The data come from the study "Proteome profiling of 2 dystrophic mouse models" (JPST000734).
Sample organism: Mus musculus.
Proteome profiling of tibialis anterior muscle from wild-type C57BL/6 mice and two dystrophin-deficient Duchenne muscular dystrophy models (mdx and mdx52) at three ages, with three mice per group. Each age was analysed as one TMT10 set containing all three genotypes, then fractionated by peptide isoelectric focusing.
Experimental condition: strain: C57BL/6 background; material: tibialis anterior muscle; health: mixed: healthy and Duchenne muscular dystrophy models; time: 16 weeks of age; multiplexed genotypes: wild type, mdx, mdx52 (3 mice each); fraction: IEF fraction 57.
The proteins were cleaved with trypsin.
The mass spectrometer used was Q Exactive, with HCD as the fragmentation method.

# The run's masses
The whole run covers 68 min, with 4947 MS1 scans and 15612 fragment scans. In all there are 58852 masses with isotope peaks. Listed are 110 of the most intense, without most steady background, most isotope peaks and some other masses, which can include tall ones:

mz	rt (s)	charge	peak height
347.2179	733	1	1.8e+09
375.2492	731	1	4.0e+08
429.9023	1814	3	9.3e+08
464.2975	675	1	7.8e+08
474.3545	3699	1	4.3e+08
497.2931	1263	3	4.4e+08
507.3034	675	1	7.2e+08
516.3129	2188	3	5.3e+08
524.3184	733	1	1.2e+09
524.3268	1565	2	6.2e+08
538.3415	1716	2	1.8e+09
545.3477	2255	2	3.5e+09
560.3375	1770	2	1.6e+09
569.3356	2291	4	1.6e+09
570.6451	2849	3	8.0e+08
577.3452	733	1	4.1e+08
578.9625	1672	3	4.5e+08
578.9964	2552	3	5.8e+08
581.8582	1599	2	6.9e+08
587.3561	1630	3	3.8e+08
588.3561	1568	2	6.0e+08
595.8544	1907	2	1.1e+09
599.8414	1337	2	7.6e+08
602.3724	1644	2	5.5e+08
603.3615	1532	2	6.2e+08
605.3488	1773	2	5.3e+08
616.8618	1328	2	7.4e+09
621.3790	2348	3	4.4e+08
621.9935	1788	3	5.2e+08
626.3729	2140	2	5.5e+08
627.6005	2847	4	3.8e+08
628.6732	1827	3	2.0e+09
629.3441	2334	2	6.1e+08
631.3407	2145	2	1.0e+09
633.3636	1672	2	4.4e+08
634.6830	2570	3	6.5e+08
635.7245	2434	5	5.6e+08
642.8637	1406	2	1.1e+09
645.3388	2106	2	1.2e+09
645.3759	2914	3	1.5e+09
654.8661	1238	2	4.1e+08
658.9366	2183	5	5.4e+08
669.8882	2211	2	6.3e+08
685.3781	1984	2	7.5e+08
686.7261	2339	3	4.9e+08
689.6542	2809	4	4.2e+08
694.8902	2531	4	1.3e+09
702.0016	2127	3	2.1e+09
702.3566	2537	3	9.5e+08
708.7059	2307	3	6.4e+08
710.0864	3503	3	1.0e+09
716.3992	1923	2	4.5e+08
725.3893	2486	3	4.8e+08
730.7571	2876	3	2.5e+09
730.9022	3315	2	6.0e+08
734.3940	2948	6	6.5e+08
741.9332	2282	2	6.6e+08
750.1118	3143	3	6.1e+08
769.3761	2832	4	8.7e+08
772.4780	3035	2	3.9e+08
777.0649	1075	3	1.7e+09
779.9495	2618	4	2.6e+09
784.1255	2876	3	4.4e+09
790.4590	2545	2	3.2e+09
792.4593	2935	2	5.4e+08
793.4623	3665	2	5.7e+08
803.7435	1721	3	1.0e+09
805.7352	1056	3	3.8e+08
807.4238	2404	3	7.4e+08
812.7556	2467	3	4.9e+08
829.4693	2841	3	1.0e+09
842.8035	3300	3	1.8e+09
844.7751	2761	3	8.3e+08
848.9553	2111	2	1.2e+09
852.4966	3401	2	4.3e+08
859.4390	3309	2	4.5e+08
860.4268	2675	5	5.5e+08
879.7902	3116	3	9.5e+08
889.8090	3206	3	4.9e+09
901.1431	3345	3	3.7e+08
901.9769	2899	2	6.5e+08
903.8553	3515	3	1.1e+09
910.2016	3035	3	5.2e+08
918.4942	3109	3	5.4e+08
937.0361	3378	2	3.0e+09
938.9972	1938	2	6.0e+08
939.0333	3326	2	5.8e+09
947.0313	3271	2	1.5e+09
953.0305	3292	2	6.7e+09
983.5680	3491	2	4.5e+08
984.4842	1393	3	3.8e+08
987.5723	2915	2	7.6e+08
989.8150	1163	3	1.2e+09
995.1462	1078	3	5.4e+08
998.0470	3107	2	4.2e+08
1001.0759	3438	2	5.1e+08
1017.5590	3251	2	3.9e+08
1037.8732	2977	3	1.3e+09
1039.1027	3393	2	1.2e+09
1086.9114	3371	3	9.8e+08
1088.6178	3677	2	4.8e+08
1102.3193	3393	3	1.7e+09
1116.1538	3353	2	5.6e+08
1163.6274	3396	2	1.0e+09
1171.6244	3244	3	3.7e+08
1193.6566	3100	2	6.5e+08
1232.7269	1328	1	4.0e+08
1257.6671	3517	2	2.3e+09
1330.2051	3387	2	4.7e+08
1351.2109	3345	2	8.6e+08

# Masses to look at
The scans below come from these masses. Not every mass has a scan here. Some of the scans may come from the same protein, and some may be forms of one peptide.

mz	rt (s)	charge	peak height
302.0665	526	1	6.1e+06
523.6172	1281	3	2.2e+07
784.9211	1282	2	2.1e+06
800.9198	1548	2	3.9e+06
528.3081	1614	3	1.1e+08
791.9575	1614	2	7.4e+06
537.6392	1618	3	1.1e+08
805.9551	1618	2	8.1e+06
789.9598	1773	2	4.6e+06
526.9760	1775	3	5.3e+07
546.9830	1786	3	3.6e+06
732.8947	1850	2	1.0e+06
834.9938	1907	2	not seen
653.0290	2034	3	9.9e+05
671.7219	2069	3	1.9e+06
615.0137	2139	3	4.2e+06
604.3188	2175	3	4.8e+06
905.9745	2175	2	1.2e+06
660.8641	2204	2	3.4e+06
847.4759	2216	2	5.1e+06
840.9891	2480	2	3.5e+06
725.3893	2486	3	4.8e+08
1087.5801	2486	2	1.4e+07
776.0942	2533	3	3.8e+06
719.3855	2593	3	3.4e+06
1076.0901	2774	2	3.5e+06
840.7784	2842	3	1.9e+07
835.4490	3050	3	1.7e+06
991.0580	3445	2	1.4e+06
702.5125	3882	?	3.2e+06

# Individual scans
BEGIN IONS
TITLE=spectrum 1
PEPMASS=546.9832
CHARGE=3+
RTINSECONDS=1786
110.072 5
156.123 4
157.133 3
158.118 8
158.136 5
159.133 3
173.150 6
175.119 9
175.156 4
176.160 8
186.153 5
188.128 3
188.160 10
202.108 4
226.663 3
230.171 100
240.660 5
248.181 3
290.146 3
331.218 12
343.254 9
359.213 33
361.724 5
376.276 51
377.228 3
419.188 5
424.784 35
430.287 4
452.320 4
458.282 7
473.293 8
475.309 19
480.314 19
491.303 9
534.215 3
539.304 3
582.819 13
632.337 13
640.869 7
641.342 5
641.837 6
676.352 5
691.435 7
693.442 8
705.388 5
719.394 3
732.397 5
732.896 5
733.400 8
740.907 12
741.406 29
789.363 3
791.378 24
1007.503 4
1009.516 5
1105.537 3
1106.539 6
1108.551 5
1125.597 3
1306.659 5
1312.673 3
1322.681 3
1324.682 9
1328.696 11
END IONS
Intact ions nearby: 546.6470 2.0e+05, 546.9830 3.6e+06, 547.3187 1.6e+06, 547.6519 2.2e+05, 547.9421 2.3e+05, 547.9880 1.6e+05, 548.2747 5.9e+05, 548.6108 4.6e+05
Possible sequences:
#1 [+229.1629]-EVW[+31.9898]DK[+229.1629]DK[+229.1629], 90%
Source protein: Nebulin (Neb, A0A571BF58)
Explained peaks: 230.171 = cleaved tag, 331.218 = a1, 359.213 = b1, 376.276 = y1, 424.784 = y3(2+), 430.287 = a2, 458.282 = b2, 473.293 = y2-H2O, 491.303 = y2, 582.819 = y5-NH3(2+), 632.337 = b6(2+), 640.869 = y6(2+), 676.352 = b3, 791.378 = b4

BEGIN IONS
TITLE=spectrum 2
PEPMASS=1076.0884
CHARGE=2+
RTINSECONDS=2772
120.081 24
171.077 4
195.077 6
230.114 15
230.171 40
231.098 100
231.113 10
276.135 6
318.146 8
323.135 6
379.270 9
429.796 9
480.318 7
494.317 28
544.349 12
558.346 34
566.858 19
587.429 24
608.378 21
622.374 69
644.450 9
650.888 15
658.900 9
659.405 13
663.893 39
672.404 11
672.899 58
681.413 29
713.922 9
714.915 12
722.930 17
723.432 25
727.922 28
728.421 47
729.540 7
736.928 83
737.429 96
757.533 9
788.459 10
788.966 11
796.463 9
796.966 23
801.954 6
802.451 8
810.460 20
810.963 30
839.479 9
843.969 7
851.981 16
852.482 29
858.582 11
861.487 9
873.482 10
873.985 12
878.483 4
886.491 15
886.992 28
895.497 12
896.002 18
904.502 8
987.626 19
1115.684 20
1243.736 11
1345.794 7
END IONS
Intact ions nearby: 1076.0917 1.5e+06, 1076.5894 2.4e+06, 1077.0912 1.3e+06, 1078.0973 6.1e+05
Possible sequences:
#1 [+229.1629]-K[+229.1629]GLTEQQTQFTSLPD, 99%
Source protein: Nebulin (Neb, A0A571BF58)
Explained peaks: 120.081 = imm. F, 230.114 = internal QT, 230.171 = cleaved tag, 231.098 = y2, 276.135 = internal QF, 587.429 = b1, 622.374 = b7(2+), 644.450 = b2, 663.893 = b8-H2O(2+), 672.899 = b8(2+), 727.922 = b9-H2O(2+), 728.421 = b9-NH3(2+), 729.540 = a3, 736.928 = b9(2+), 737.429 = b9(2+) 13C, 757.533 = b3, 801.954 = b10-NH3(2+), 802.451 = b10-NH3(2+) 13C, 810.460 = b10(2+), 810.963 = b10(2+) 13C, 851.981 = b11-H2O(2+), 852.482 = b11-H2O(2+) 13C, 858.582 = b4, 895.497 = b12-H2O(2+), 896.002 = b12-H2O(2+) 13C, 904.502 = b12(2+), 987.626 = b5, 1115.684 = b6, 1243.736 = b7

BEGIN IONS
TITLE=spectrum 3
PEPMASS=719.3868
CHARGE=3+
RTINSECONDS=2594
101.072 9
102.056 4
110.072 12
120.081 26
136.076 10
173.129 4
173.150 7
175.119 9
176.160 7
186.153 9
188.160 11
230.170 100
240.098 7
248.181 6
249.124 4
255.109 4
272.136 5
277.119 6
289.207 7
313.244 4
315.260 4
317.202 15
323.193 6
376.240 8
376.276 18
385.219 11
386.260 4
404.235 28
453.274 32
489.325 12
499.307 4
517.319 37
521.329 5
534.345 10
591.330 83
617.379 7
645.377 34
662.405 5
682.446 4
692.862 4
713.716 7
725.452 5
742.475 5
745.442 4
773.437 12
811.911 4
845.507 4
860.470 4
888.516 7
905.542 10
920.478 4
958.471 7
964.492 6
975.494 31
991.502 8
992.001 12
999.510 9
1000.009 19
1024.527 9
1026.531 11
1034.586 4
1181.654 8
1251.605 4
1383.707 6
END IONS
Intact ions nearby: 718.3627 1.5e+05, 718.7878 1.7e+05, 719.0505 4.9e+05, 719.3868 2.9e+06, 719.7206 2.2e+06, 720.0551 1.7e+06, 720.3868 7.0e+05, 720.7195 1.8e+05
Possible sequences:
#1 [+229.1629]-SSLQQSDFEYK[+229.1629]LD[-18.0106]R, 90%
Source protein: Nebulin (Neb, A0A571BF58)
Explained peaks: 101.072 = imm. Q, 102.056 = imm. E, 120.081 = imm. F, 136.076 = imm. Y, 175.119 = y1, 230.170 = cleaved tag, 249.124 = internal FE-CO, 255.109 = y2-NH3, 272.136 = y2, 277.119 = internal FE, 289.207 = a1, 317.202 = b1, 376.240 = a2, 385.219 = y3, 404.235 = b2, 453.274 = y5(2+), 489.325 = a3, 499.307 = b3-H2O, 517.319 = b3, 521.329 = internal YK[+229.1629], 591.330 = y7(2+), 617.379 = a4, 645.377 = b4, 713.716 = parent-NH3(3+), 725.452 = y4-NH3, 742.475 = y4, 745.442 = a5, 773.437 = b5, 811.911 = y11-NH3(2+), 860.470 = b6, 888.516 = y5-NH3, 905.542 = y5, 920.478 = y13(2+), 958.471 = b7-NH3, 975.494 = b7, 1034.586 = y6, 1181.654 = y7, 1251.605 = b9, 1383.707 = y9

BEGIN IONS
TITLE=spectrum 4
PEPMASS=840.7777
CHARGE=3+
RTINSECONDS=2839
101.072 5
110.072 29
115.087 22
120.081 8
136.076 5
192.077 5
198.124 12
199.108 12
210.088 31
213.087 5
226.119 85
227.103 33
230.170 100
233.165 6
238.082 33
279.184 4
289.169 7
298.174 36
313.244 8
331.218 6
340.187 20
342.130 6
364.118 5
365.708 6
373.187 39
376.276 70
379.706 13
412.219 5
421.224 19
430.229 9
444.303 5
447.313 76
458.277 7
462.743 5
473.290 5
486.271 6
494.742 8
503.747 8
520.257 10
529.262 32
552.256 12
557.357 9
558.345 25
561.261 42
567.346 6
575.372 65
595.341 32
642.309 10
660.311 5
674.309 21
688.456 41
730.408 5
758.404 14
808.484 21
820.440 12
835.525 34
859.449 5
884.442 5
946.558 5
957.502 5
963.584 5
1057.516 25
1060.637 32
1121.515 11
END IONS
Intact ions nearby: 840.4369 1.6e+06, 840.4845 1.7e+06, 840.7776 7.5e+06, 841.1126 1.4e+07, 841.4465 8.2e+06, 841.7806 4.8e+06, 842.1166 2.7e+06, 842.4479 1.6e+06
Possible sequences:
#1 [+229.1629]-HK[+100.0160]YTM[+15.9949]DPELPQFIQAK[+229.1629], 85%
#2 anything else, 15%
Source protein: Nebulin (Neb, A0A571BF58)
Explained peaks: 101.072 = imm. Q, 110.072 = imm. H, 120.081 = imm. F, 136.076 = imm. Y, 198.124 = internal PQ-CO, 199.108 = internal PE-CO, 213.087 = internal DP, 226.119 = internal PQ, 227.103 = internal PE, 230.170 = cleaved tag, 289.169 = b2-H2O(2+), 298.174 = b2(2+), 340.187 = internal PEL, 342.130 = internal DPE, 364.118 = internal TM[+15.9949]D, 373.187 = internal PQF, 376.276 = y1, 379.706 = b3(2+), 421.224 = b4-H2O(2+), 430.229 = b4(2+), 447.313 = y2, 486.271 = internal LPQF, 494.742 = b5-H2O(2+), 503.747 = b5(2+), 552.256 = b6-H2O(2+), 558.345 = y3-NH3, 561.261 = b6(2+), 567.346 = a2, 575.372 = y3, 595.341 = b2, 674.309 = b8(2+), 688.456 = y4, 730.408 = a3, 758.404 = b3, 835.525 = y5, 859.449 = b4, 946.558 = y6-NH3, 963.584 = y6, 1057.516 = b6-CH4SO, 1060.637 = y7, 1121.515 = b6

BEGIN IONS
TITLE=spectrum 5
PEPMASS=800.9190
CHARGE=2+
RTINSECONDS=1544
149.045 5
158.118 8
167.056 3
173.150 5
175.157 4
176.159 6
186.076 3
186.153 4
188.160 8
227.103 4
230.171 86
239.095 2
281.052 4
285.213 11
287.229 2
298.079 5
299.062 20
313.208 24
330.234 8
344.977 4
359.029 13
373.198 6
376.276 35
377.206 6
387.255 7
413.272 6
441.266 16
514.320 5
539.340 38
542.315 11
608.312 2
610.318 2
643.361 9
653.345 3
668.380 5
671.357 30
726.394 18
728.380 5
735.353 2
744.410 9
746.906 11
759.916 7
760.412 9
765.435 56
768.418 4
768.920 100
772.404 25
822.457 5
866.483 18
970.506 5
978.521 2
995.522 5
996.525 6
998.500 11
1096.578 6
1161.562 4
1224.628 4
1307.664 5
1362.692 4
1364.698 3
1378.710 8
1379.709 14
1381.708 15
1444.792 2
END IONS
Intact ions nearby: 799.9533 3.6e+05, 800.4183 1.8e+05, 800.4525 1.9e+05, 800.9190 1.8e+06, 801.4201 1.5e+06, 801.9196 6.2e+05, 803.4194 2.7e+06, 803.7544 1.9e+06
Possible sequences:
#1 [+229.1629]-M[+15.9949]QTETPEYK[+229.1629], 99%
Source protein: Nebulin (Neb, A0A571BF58)
Explained peaks: 230.171 = cleaved tag, 376.276 = y1, 377.206 = b1, 441.266 = b2-CH4SO, 539.340 = y2, 542.315 = b3-CH4SO, 668.380 = y3, 671.357 = b4-CH4SO, 735.353 = b4, 765.435 = y4, 768.920 = parent-CH4SO(2+), 772.404 = b5-CH4SO, 866.483 = y5, 995.522 = y6, 996.525 = y6 13C, 998.500 = b7-CH4SO, 1096.578 = y7, 1161.562 = b8-CH4SO, 1224.628 = y8

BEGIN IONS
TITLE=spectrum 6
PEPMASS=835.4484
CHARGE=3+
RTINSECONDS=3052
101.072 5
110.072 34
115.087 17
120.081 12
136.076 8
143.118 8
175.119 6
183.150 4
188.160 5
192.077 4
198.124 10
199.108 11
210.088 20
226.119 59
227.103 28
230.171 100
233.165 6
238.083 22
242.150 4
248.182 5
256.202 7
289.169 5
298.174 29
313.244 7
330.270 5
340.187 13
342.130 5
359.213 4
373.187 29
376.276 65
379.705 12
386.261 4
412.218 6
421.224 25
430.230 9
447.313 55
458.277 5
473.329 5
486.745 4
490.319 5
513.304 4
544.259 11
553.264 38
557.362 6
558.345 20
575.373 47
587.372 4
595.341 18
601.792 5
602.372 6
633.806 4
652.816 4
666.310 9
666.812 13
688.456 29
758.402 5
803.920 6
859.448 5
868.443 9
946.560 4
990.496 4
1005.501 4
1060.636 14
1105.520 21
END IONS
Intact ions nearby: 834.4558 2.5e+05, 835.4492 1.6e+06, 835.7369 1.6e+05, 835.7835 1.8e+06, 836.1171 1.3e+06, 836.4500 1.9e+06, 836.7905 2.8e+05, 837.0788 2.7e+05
Compared with scan 4, this peptide measures about 15.99 Da lighter. Recurring here: that scan's b3(2+), b4, b4(2+), y1, y2, y3, y4 and y7. Moved by the same mass, divided by the ion's charge: that scan's b6 to 1105.520, b6(2+) to 553.264, b8(2+) to 666.310.
Possible sequences:
#1 [+229.1629]-HK[+100.0160]YTMDPELPQFIQAK[+229.1629], 80%
#2 anything else, 20%
Source protein: Nebulin (Neb, A0A571BF58), if the peptide is right
Explained peaks: 101.072 = imm. Q, 110.072 = imm. H, 120.081 = imm. F, 136.076 = imm. Y, 198.124 = internal PQ-CO, 199.108 = internal PE-CO, 226.119 = internal PQ, 227.103 = internal PE, 230.171 = cleaved tag, 242.150 = internal IQ, 289.169 = b2-H2O(2+), 298.174 = b2(2+), 340.187 = internal PEL, 342.130 = internal DPE, 373.187 = internal PQF, 376.276 = y1, 379.705 = b3(2+), 421.224 = b4-H2O(2+), 430.230 = b4(2+), 447.313 = y2, 486.745 = b5-H2O(2+), 544.259 = b6-H2O(2+), 553.264 = b6(2+), 557.362 = y3-H2O, 558.345 = y3-NH3, 575.373 = y3, 595.341 = b2, 601.792 = b7(2+), 666.310 = b8(2+), 666.812 = b8(2+) 13C, 688.456 = y4, 758.402 = b3, 859.448 = b4, 946.560 = y6-NH3, 990.496 = b5, 1060.636 = y7, 1105.520 = b6

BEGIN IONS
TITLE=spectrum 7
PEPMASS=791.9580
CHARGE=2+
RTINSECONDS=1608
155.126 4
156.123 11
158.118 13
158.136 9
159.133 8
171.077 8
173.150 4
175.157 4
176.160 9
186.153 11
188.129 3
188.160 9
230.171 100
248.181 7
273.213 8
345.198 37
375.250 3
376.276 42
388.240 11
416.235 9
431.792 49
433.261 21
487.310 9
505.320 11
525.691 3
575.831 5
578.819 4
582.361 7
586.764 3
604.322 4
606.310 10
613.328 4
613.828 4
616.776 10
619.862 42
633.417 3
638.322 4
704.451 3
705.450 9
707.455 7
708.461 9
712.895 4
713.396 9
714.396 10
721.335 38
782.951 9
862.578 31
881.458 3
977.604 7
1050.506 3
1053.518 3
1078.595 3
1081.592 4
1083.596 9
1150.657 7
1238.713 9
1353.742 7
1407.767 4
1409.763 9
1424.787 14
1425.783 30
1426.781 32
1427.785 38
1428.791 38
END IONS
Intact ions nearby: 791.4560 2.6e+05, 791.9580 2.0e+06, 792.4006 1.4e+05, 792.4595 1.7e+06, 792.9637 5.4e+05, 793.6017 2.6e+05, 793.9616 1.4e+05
Possible sequences:
#1 [+229.1629]-DAW[+3.9949]DK[+229.1629]EK[+229.1629], 90%
Source protein: Nebulin (Neb, A0A571BF58)
Explained peaks: 230.171 = cleaved tag, 345.198 = b1, 376.276 = y1, 388.240 = a2, 416.235 = b2, 487.310 = y2-H2O, 505.320 = y2, 575.831 = y5-NH3(2+), 604.322 = b6(2+), 606.310 = b3, 619.862 = y6(2+), 721.335 = b4, 782.951 = parent-H2O(2+), 862.578 = y3, 977.604 = y4, 1078.595 = b5, 1150.657 = y5-NH3, 1238.713 = y6

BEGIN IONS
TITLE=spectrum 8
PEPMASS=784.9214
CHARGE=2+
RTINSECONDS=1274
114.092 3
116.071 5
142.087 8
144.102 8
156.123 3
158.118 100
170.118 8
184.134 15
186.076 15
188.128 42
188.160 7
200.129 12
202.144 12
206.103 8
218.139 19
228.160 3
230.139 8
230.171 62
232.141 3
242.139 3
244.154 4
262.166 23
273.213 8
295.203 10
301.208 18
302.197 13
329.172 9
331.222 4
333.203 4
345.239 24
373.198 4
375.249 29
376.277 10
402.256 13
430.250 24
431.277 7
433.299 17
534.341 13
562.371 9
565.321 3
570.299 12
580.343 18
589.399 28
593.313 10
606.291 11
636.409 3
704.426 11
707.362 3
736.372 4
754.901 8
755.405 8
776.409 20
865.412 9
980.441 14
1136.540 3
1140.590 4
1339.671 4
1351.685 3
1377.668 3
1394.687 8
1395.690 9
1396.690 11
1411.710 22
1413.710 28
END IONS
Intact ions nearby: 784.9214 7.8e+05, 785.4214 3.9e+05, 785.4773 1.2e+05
Possible sequences:
#1 [+229.1629]-AEYE[+14.0157]EDRGK[+229.1629], 85%
#2 anything else, 15%
Source protein: Nebulin (Neb, A0A571BF58)
Explained peaks: 230.171 = cleaved tag, 273.213 = a1, 301.208 = b1, 376.277 = y1, 402.256 = a2, 430.250 = b2, 433.299 = y2, 565.321 = a3, 570.299 = y7(2+), 589.399 = y3, 593.313 = b3, 704.426 = y4, 736.372 = b4, 776.409 = parent-NH3(2+), 865.412 = b5, 980.441 = b6, 1136.540 = b7

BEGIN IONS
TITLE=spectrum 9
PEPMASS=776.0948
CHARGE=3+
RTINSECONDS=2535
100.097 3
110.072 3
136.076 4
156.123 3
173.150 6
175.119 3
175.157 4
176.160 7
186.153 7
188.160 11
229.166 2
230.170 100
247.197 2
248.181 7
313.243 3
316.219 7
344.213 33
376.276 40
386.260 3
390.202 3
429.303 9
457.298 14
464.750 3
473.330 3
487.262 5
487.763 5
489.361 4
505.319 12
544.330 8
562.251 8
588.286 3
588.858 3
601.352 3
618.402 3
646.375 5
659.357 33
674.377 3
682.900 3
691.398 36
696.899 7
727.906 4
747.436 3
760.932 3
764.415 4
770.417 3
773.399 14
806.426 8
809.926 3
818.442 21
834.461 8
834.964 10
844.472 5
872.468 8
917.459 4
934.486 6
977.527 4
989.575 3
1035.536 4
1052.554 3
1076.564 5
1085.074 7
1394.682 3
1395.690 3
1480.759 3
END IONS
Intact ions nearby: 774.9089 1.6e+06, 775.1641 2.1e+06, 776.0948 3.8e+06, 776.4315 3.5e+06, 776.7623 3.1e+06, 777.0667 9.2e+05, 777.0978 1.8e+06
Possible sequences:
#1 [+229.1629]-NLSDNVYK[+229.1629]QDWEK[+229.1629], 99%
Source protein: Nebulin (Neb, A0A571BF58)
Explained peaks: 136.076 = imm. Y, 230.170 = cleaved tag, 316.219 = a1, 344.213 = b1, 376.276 = y1, 429.303 = a2, 457.298 = b2, 505.319 = y2, 544.330 = b3, 601.352 = internal K[+229.1629]QD, 646.375 = y6(2+), 659.357 = b4, 674.377 = y3-NH3, 691.398 = y3, 696.899 = b8(2+), 727.906 = y7(2+), 760.932 = b9(2+), 764.415 = internal YK[+229.1629]QD, 770.417 = parent-NH3(3+), 773.399 = b5, 806.426 = y4, 809.926 = b10-NH3(2+), 818.442 = b10(2+), 834.461 = y9(2+), 834.964 = y9(2+) 13C, 844.472 = a6, 872.468 = b6, 917.459 = y5-NH3, 934.486 = y5, 1035.536 = b7

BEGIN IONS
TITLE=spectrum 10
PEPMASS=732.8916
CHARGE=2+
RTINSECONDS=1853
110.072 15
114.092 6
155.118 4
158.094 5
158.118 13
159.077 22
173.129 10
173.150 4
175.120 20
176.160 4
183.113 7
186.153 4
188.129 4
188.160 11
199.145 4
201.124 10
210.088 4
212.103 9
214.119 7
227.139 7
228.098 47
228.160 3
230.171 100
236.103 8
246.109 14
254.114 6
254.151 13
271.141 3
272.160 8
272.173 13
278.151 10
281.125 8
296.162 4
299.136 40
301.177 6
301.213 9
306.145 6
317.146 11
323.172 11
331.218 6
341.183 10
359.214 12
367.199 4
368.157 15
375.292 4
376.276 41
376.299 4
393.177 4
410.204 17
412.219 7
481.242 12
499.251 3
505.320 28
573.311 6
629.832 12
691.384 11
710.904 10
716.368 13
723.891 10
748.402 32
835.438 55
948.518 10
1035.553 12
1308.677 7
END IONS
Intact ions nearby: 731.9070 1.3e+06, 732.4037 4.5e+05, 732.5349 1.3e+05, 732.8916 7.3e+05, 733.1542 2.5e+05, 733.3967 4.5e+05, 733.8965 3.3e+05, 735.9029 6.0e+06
Possible sequences:
#1 SASALSISGGEEK[+229.1629], 99%
Source protein: Nebulin (Neb, A0A571BF58)
Explained peaks: 159.077 = b2, 173.129 = internal LS-CO, 183.113 = internal LS-H2O, 201.124 = internal LS, 228.098 = b3-H2O, 230.171 = cleaved tag, 246.109 = b3, 254.151 = internal SAL-H2O, 272.160 = internal SAL, 299.136 = b4-H2O, 317.146 = b4, 376.276 = y1, 412.219 = b5-H2O, 499.251 = b6-H2O, 505.320 = y2, 691.384 = y4, 723.891 = parent-H2O(2+), 748.402 = y5, 835.438 = y6, 948.518 = y7, 1035.553 = y8

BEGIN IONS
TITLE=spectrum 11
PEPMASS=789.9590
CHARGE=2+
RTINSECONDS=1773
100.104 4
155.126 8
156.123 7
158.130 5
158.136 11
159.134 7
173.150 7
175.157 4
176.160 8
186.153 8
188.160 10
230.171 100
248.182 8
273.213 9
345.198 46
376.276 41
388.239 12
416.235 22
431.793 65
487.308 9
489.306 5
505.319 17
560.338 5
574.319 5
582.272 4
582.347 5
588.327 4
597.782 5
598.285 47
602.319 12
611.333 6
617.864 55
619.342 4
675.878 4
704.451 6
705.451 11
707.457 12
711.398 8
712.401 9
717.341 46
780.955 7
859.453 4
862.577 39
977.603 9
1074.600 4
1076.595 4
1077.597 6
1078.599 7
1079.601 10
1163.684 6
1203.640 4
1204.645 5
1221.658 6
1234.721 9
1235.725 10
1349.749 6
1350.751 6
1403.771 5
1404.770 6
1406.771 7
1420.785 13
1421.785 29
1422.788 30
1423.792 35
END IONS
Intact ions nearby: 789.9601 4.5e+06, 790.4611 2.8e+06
Compared with scan 7, this peptide measures about 4.00 Da lighter. Recurring here: that scan's b1, b2, y1, y2, y3 and y4. Shifted by that mass, divided by the ion's charge: that scan's b3 to 602.319, b4 to 717.341, b5 to 1074.600, y6 to 1234.721, y6(2+) to 617.864.
Possible sequences:
#1 [+229.1629]-DAWDK[+229.1629]EK[+229.1629], 99%
Source protein: Nebulin (Neb, A0A571BF58)
Explained peaks: 230.171 = cleaved tag, 345.198 = b1, 376.276 = y1, 388.239 = a2, 416.235 = b2, 487.308 = y2-H2O, 489.306 = y4(2+), 505.319 = y2, 574.319 = a3, 582.347 = y5(2+), 602.319 = b3, 617.864 = y6(2+), 717.341 = b4, 780.955 = parent-H2O(2+), 862.577 = y3, 977.603 = y4, 1074.600 = b5, 1163.684 = y5, 1203.640 = b6, 1204.645 = b6 13C, 1234.721 = y6, 1235.725 = y6 13C

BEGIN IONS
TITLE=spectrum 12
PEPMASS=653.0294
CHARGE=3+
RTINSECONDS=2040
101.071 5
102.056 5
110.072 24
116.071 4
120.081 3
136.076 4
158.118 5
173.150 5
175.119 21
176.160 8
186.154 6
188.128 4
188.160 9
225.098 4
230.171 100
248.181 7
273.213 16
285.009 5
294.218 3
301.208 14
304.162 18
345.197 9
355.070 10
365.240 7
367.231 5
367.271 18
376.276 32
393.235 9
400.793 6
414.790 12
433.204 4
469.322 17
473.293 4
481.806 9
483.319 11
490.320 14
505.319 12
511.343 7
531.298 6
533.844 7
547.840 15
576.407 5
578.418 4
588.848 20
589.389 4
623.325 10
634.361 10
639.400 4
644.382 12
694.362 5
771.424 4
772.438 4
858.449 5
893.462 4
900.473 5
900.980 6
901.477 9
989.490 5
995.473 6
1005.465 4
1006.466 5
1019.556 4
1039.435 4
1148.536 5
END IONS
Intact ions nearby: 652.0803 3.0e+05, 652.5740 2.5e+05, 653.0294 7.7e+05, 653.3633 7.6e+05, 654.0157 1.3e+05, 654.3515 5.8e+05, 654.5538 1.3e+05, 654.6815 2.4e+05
Possible sequences:
#1 [+229.1629]-YTEAWDNDK[+229.1629]K[+229.1629], 99%
Source protein: Nebulin (Neb, A0A571BF58)
Explained peaks: 102.056 = imm. E, 136.076 = imm. Y, 230.171 = cleaved tag, 365.240 = a1, 367.271 = y2(2+), 376.276 = y1, 393.235 = b1, 473.293 = y4-NH3(2+), 481.806 = y4(2+), 623.325 = b3, 694.362 = b4, 995.473 = b6

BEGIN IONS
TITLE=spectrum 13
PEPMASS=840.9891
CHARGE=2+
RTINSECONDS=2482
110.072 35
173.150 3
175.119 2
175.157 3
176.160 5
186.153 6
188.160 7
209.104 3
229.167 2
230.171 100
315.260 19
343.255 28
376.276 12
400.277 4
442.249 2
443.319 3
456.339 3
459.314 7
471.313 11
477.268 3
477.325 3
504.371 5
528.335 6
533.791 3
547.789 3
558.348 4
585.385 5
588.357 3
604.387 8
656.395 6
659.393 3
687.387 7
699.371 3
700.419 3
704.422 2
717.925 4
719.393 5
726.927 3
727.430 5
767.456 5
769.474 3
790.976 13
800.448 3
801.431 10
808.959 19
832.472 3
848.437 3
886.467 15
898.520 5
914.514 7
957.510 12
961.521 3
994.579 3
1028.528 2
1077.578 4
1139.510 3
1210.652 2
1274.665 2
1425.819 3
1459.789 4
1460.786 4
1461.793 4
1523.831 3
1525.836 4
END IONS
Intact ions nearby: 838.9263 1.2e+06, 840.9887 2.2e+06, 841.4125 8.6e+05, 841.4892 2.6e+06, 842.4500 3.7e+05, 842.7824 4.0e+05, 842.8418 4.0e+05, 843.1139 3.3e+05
Possible sequences:
#1 [+229.1629]-LQSENLYK[+100.0160]K[+229.1629], 90%
Source protein: Nebulin (Neb, A0A571BF58)
Explained peaks: 230.171 = cleaved tag, 315.260 = a1, 343.255 = b1, 376.276 = y1, 443.319 = a2, 471.313 = b2, 558.348 = b3, 604.387 = y2, 659.393 = a4, 687.387 = b4, 767.456 = y3, 801.431 = b5, 832.472 = parent-NH3(2+), 914.514 = b6, 994.579 = y5, 1077.578 = b7, 1210.652 = y7

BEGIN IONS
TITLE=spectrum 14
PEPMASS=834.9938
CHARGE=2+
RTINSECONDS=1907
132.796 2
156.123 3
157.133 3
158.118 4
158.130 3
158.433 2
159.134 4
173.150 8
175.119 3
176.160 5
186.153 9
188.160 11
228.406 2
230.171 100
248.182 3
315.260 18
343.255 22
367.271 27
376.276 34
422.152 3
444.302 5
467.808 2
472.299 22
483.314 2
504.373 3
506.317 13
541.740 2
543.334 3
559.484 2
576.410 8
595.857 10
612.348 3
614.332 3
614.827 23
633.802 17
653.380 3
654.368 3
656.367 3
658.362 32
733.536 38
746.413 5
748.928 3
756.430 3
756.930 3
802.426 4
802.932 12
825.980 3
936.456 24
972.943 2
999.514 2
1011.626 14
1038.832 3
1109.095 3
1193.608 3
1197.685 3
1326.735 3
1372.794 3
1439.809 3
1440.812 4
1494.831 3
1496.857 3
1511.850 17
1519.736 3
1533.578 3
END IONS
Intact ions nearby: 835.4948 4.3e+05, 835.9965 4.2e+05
Possible sequences:
#1 [+229.1629]-LEADYDK[+229.1629]K[+229.1629], 98%
Source protein: Regulator of nonsense transcripts 1 (Upf1, Q9EPU0)
Explained peaks: 230.171 = cleaved tag, 315.260 = a1, 343.255 = b1, 376.276 = y1, 444.302 = a2, 472.299 = b2, 506.317 = y4(2+), 543.334 = b3, 658.362 = b4, 733.536 = y2, 936.456 = b6, 1011.626 = y4, 1197.685 = y6, 1326.735 = y7

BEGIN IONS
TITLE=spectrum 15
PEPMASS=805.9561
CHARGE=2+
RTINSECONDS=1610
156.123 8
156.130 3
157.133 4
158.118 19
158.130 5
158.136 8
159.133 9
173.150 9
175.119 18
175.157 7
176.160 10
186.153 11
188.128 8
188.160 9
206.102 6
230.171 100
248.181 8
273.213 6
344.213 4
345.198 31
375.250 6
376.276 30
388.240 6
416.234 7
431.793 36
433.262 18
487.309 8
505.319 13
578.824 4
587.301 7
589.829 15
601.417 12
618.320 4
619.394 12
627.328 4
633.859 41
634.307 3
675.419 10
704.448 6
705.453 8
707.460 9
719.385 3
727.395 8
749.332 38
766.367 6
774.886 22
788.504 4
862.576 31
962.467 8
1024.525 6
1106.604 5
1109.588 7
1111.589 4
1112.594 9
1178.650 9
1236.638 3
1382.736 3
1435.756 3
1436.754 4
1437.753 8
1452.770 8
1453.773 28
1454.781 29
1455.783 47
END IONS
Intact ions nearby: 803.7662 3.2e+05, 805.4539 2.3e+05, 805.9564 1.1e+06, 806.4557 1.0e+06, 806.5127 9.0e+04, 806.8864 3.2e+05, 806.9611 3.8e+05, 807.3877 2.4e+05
Relative to scan 11, the neutral mass is about 31.99 Da heavier. Shared peaks include that scan's b1, b2, y1, y2 and y3. Moved by the same mass, divided by the ion's charge: scan 11's b3 to 634.307, b4 to 749.332, y6(2+) to 633.859.
Possible sequences:
#1 [+229.1629]-DAW[+31.9898]DK[+229.1629]EK[+229.1629], 90%
Source protein: Nebulin (Neb, A0A571BF58)
Explained peaks: 230.171 = cleaved tag, 345.198 = b1, 376.276 = y1, 388.240 = a2, 416.234 = b2, 487.309 = y2-H2O, 505.319 = y2, 589.829 = y5-NH3(2+), 618.320 = b6(2+), 633.859 = y6(2+), 634.307 = b3, 749.332 = b4, 862.576 = y3, 1178.650 = y5-NH3

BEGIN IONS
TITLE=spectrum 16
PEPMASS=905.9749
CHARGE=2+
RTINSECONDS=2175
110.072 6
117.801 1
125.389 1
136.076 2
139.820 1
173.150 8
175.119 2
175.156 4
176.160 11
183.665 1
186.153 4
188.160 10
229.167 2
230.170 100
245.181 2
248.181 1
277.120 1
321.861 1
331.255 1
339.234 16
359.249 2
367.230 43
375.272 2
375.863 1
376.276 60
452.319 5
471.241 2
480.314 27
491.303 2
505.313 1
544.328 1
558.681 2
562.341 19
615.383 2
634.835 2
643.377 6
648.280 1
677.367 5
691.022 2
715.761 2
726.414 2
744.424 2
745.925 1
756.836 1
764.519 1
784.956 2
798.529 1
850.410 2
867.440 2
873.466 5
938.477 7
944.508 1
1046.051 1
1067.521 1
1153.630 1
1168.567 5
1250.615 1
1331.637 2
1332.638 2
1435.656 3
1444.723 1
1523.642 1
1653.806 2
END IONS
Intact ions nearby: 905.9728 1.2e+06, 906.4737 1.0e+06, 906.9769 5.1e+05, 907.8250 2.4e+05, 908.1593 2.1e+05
Possible sequences:
#1 [+229.1629]-HLYTEAW[+3.9949]DADK[+229.1629], 90%
Source protein: Nebulin (Neb, A0A571BF58)
Explained peaks: 110.072 = imm. H, 136.076 = imm. Y, 230.170 = cleaved tag, 339.234 = a1, 359.249 = y1-NH3, 367.230 = b1, 376.276 = y1, 452.319 = a2, 480.314 = b2, 491.303 = y2, 544.328 = y3-H2O, 562.341 = y3, 615.383 = a3, 643.377 = b3, 677.367 = y4, 726.414 = b4-H2O, 744.424 = b4, 850.410 = y5-NH3, 867.440 = y5, 873.466 = b5, 938.477 = y6, 944.508 = b6, 1067.521 = y7, 1168.567 = y8, 1331.637 = y9, 1332.638 = y9 13C, 1444.723 = y10

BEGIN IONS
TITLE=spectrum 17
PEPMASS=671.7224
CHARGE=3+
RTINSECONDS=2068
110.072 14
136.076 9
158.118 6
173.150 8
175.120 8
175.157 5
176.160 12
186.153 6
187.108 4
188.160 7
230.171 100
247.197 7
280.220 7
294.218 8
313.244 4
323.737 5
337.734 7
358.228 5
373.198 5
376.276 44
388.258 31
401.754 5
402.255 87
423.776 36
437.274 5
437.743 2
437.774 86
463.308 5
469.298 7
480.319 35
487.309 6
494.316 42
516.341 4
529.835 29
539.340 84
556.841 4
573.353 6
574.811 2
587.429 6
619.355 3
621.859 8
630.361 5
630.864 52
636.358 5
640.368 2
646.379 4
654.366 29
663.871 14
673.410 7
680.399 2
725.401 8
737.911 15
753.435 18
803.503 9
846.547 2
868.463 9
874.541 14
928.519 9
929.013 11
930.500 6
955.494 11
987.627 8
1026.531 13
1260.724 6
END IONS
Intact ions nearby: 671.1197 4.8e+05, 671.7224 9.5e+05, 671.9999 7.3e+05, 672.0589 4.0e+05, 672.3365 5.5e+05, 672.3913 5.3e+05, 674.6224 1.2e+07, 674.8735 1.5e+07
Possible sequences:
#1 [+229.1629]-K[+229.1629]SQ[+0.9840]AIASDVDYK[+229.1629], 99%
Source protein: Nebulin (Neb, A0A571BF58)
Explained peaks: 136.076 = imm. Y, 230.171 = cleaved tag, 294.218 = b1(2+), 337.734 = b2(2+), 376.276 = y1, 402.255 = b3(2+), 437.774 = b4(2+), 494.316 = b5(2+), 529.835 = b6(2+), 539.340 = y2, 573.353 = b7(2+), 587.429 = b1, 621.859 = b8-H2O(2+), 630.864 = b8(2+), 636.358 = y3-H2O, 654.366 = y3, 680.399 = b9(2+), 737.911 = b10(2+), 753.435 = y4, 803.503 = b3, 846.547 = a4, 868.463 = y5, 874.541 = b4, 955.494 = y6, 987.627 = b5, 1026.531 = y7, 1260.724 = b8

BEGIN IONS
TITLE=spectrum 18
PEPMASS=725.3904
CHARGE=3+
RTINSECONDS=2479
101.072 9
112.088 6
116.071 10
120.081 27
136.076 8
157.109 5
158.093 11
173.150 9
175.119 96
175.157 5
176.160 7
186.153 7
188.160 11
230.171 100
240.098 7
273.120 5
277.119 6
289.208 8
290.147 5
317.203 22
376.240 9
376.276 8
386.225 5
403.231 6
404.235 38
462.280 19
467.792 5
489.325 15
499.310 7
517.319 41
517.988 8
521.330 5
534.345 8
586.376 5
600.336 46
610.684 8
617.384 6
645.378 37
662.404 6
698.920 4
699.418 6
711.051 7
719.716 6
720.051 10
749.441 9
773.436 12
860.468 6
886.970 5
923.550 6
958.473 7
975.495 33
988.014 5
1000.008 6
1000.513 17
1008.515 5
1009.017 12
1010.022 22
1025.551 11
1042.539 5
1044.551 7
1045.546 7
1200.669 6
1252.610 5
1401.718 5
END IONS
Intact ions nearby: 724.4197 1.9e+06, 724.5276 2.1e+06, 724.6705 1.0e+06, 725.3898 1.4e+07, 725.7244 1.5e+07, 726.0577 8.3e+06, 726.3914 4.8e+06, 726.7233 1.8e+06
Relative to scan 3, this peptide measures about 18.01 Da heavier. Recurring here: scan 3's b1, b2, b3, b4, b5, b6, b7 and y1. Shifted by that mass, divided by the ion's charge: that scan's y2 to 290.147, y3 to 403.231, y5 to 923.550, y5(2+) to 462.280, y7(2+) to 600.336.
Possible sequences:
#1 [+229.1629]-SSLQQSDFEYK[+229.1629]LDR, 99%
Source protein: Nebulin (Neb, A0A571BF58)
Explained peaks: 101.072 = imm. Q, 112.088 = imm. R-NH3, 120.081 = imm. F, 136.076 = imm. Y, 157.109 = y1-H2O, 158.093 = y1-NH3, 175.119 = y1, 230.171 = cleaved tag, 273.120 = y2-NH3, 277.119 = internal FE, 289.208 = a1, 290.147 = y2, 317.203 = b1, 376.240 = a2, 386.225 = b2-H2O, 403.231 = y3, 404.235 = b2, 462.280 = y5(2+), 489.325 = a3, 499.310 = b3-H2O, 517.319 = b3, 521.330 = internal YK[+229.1629], 586.376 = internal K[+229.1629]LD, 600.336 = y7(2+), 617.384 = a4, 645.378 = b4, 719.716 = parent-NH3(3+), 720.051 = parent-NH3(3+) 13C, 749.441 = internal YK[+229.1629]LD, 773.436 = b5, 860.468 = b6, 923.550 = y5, 958.473 = b7-NH3, 975.495 = b7, 1401.718 = y9

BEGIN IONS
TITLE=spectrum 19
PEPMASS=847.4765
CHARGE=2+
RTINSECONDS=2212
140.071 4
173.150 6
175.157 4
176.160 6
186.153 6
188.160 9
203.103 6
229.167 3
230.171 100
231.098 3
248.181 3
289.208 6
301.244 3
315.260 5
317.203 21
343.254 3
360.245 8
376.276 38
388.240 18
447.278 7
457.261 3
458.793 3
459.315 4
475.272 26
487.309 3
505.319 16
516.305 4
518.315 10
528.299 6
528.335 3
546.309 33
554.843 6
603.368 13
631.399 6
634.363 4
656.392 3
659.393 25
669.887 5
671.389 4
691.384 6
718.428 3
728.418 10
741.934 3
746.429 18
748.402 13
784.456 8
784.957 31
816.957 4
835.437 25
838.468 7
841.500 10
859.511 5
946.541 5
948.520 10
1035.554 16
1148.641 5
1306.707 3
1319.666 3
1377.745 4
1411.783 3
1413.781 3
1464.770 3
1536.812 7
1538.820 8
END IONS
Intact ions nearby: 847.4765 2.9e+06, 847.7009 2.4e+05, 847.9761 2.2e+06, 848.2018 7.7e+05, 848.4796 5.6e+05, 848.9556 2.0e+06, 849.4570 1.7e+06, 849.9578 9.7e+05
Compared with scan 10, the neutral mass is about 229.17 Da heavier. Shared peaks include scan 10's y1, y2, y4, y5, y6, y7 and y8. Shifted by that mass: scan 10's b2 to 388.240, b3 to 475.272, b4 to 546.309.
Possible sequences:
#1 [+229.1629]-SASALSISGGEEK[+229.1629], 99%
Source protein: Nebulin (Neb, A0A571BF58)
Explained peaks: 230.171 = cleaved tag, 289.208 = a1, 317.203 = b1, 360.245 = a2, 376.276 = y1, 388.240 = b2, 447.278 = a3, 457.261 = b3-H2O, 475.272 = b3, 487.309 = y2-H2O, 505.319 = y2, 518.315 = a4, 528.299 = b4-H2O, 546.309 = b4, 631.399 = a5, 634.363 = y3, 659.393 = b5, 691.384 = y4, 718.428 = a6, 728.418 = b6-H2O, 746.429 = b6, 748.402 = y5, 835.437 = y6, 838.468 = parent-H2O(2+), 841.500 = b7-H2O, 859.511 = b7, 946.541 = b8, 948.520 = y7, 1035.554 = y8, 1148.641 = y9, 1306.707 = y11, 1377.745 = y12

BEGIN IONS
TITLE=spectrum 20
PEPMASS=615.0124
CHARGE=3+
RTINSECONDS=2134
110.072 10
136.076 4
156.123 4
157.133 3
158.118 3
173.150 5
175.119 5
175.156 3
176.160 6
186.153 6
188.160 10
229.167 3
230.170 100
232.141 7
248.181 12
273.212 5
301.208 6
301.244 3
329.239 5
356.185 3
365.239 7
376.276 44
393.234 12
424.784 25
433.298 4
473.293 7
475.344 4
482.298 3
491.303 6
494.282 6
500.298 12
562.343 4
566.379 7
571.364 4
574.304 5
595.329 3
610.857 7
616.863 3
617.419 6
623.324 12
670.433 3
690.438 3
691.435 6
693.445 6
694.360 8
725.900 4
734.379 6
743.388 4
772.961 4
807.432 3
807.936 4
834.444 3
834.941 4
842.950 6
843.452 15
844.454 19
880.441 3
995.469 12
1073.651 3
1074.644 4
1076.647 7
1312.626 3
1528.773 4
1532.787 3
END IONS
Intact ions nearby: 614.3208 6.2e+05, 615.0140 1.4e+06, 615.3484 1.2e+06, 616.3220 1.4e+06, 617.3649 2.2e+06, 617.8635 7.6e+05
Possible sequences:
#1 [+229.1629]-YTEAWDK[+229.1629]DK[+229.1629], 99%
Source protein: Nebulin (Neb, A0A571BF58)
Explained peaks: 136.076 = imm. Y, 230.170 = cleaved tag, 365.239 = a1, 376.276 = y1, 393.234 = b1, 424.784 = y3(2+), 473.293 = y2-H2O, 482.298 = y4(2+), 491.303 = y2, 494.282 = b2, 595.329 = a3, 610.857 = y6(2+), 623.324 = b3, 694.360 = b4, 725.900 = y8(2+), 734.379 = b8(2+), 880.441 = b5, 995.469 = b6

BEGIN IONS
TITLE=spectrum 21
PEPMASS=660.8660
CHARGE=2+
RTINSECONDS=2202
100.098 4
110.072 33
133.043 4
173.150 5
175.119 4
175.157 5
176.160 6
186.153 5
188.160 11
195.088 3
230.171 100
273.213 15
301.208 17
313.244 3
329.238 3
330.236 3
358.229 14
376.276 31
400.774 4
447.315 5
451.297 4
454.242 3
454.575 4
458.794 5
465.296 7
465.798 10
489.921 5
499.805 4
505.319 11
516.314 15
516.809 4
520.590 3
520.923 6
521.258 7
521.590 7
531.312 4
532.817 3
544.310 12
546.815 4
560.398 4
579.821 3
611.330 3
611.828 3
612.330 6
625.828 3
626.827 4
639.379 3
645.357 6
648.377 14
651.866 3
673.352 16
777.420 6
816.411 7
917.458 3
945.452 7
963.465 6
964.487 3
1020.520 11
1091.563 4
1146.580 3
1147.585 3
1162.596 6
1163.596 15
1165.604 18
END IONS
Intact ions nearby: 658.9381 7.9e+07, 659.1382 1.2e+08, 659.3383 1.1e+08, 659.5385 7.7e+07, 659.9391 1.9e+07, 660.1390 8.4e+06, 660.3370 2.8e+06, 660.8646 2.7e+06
Possible sequences:
#1 [+229.1629]-AGWEE[+14.0157]EK[+229.1629], 90%
Source protein: Nebulin (Neb, A0A571BF58)
Explained peaks: 230.171 = cleaved tag, 273.213 = a1, 301.208 = b1, 330.236 = a2, 358.229 = b2, 376.276 = y1, 505.319 = y2, 516.314 = a3, 544.310 = b3, 645.357 = a4, 648.377 = y3, 673.352 = b4, 777.420 = y4, 816.411 = b5, 917.458 = a6, 945.452 = b6, 1020.520 = y6

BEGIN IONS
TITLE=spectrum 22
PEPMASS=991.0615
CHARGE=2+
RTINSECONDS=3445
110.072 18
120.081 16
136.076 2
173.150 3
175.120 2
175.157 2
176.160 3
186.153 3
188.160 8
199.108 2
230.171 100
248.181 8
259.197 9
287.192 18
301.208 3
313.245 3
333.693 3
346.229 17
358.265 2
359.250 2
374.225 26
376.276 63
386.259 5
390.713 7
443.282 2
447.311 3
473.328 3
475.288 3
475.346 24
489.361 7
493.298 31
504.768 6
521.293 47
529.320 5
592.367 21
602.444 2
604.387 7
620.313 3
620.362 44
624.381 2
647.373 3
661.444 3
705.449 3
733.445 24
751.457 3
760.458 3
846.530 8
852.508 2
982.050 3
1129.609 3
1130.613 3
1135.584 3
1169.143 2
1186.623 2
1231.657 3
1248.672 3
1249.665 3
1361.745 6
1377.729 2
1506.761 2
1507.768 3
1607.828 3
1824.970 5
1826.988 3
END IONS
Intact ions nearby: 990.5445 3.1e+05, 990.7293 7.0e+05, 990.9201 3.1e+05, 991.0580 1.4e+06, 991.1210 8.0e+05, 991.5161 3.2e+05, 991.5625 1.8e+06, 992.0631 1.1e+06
Possible sequences:
#1 [+229.1629]-GSFVLLD[-18.0106]GETFEVK[+229.1629], 75%
#2 [+229.1629]-GSFVLLDGE[-18.0106]TFEVK[+229.1629], 15%
Source protein: Selenium-binding protein 2 (Selenbp2, Q63836) (or a close relative)
Explained peaks for the first candidate: 120.081 = imm. F, 230.171 = cleaved tag, 259.197 = a1, 287.192 = b1, 346.229 = a2, 358.265 = y1-H2O, 359.250 = y1-NH3, 374.225 = b2, 376.276 = y1, 475.346 = y2, 493.298 = a3, 521.293 = b3, 592.367 = a4, 604.387 = y3, 620.362 = b4, 705.449 = a5, 733.445 = b5, 751.457 = y4, 846.530 = b6, 852.508 = y5, 982.050 = parent-H2O(2+), 1129.609 = b9, 1130.613 = b9 13C, 1135.584 = y8, 1248.672 = y9, 1249.665 = y9 13C, 1361.745 = y10, 1377.729 = b11, 1506.761 = b12, 1507.768 = b12 13C

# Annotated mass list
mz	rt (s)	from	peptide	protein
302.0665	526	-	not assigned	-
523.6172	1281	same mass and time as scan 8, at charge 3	[+229.1629]-AEYE[+14.0157]EDRGK[+229.1629]	Neb
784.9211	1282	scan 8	[+229.1629]-AEYE[+14.0157]EDRGK[+229.1629]	Neb
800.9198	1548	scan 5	[+229.1629]-M[+15.9949]QTETPEYK[+229.1629]	Neb
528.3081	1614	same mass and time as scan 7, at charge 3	[+229.1629]-DAW[+3.9949]DK[+229.1629]EK[+229.1629]	Neb
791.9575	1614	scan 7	[+229.1629]-DAW[+3.9949]DK[+229.1629]EK[+229.1629]	Neb
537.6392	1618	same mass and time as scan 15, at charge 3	[+229.1629]-DAW[+31.9898]DK[+229.1629]EK[+229.1629]	Neb
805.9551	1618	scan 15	[+229.1629]-DAW[+31.9898]DK[+229.1629]EK[+229.1629]	Neb
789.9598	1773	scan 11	[+229.1629]-DAWDK[+229.1629]EK[+229.1629]	Neb
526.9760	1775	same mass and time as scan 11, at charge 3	[+229.1629]-DAWDK[+229.1629]EK[+229.1629]	Neb
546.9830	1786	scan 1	[+229.1629]-EVW[+31.9898]DK[+229.1629]DK[+229.1629]	Neb
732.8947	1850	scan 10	SASALSISGGEEK[+229.1629]	Neb
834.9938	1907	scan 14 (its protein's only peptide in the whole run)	[+229.1629]-LEADYDK[+229.1629]K[+229.1629]	Upf1 (rests on one peptide)
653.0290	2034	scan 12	[+229.1629]-YTEAWDNDK[+229.1629]K[+229.1629]	Neb
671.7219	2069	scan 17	[+229.1629]-K[+229.1629]SQ[+0.9840]AIASDVDYK[+229.1629]	Neb
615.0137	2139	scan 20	[+229.1629]-YTEAWDK[+229.1629]DK[+229.1629]	Neb
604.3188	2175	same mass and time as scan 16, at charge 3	[+229.1629]-HLYTEAW[+3.9949]DADK[+229.1629]	Neb
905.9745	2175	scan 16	[+229.1629]-HLYTEAW[+3.9949]DADK[+229.1629]	Neb
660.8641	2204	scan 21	[+229.1629]-AGWEE[+14.0157]EK[+229.1629]	Neb
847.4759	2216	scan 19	[+229.1629]-SASALSISGGEEK[+229.1629]	Neb
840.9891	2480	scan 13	[+229.1629]-LQSENLYK[+100.0160]K[+229.1629]	Neb
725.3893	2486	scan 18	[+229.1629]-SSLQQSDFEYK[+229.1629]LDR	Neb
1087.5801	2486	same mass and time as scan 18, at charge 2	[+229.1629]-SSLQQSDFEYK[+229.1629]LDR	Neb
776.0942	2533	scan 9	[+229.1629]-NLSDNVYK[+229.1629]QDWEK[+229.1629]	Neb
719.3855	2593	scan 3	[+229.1629]-SSLQQSDFEYK[+229.1629]LD[-18.0106]R	Neb
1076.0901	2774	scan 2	[+229.1629]-K[+229.1629]GLTEQQTQFTSLPD	Neb
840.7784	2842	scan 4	[+229.1629]-HK[+100.0160]YTM[+15.9949]DPELPQFIQAK[+229.1629]	Neb
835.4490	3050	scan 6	[+229.1629]-HK[+100.0160]YTMDPELPQFIQAK[+229.1629] (uncertain)	Neb, if the peptide is right
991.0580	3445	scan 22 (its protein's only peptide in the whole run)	[+229.1629]-GSFVLLD[-18.0106]GETFEVK[+229.1629] (site uncertain)	Selenbp2 (or a close relative) (rests on one peptide)
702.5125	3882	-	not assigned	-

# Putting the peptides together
- Scans 1, 2, 3, 4, 5, 7, 8, 9, 10, 11, 12, 13, 15, 16, 17, 18, 19, 20 and 21: 15 peptides of Nebulin (Neb, A0A571BF58). These scans cover residues 239-253, 321-329, 455-463, 550-562, 902-913, 1509-1524, 1781-1787, 2961-2969, 3690-3699, 3931-3941, 4421-4427, 4664-4670, 5668-5676, 6332-6345 and 7392-7404 of its 7523 residues. Scan 6 may belong here too.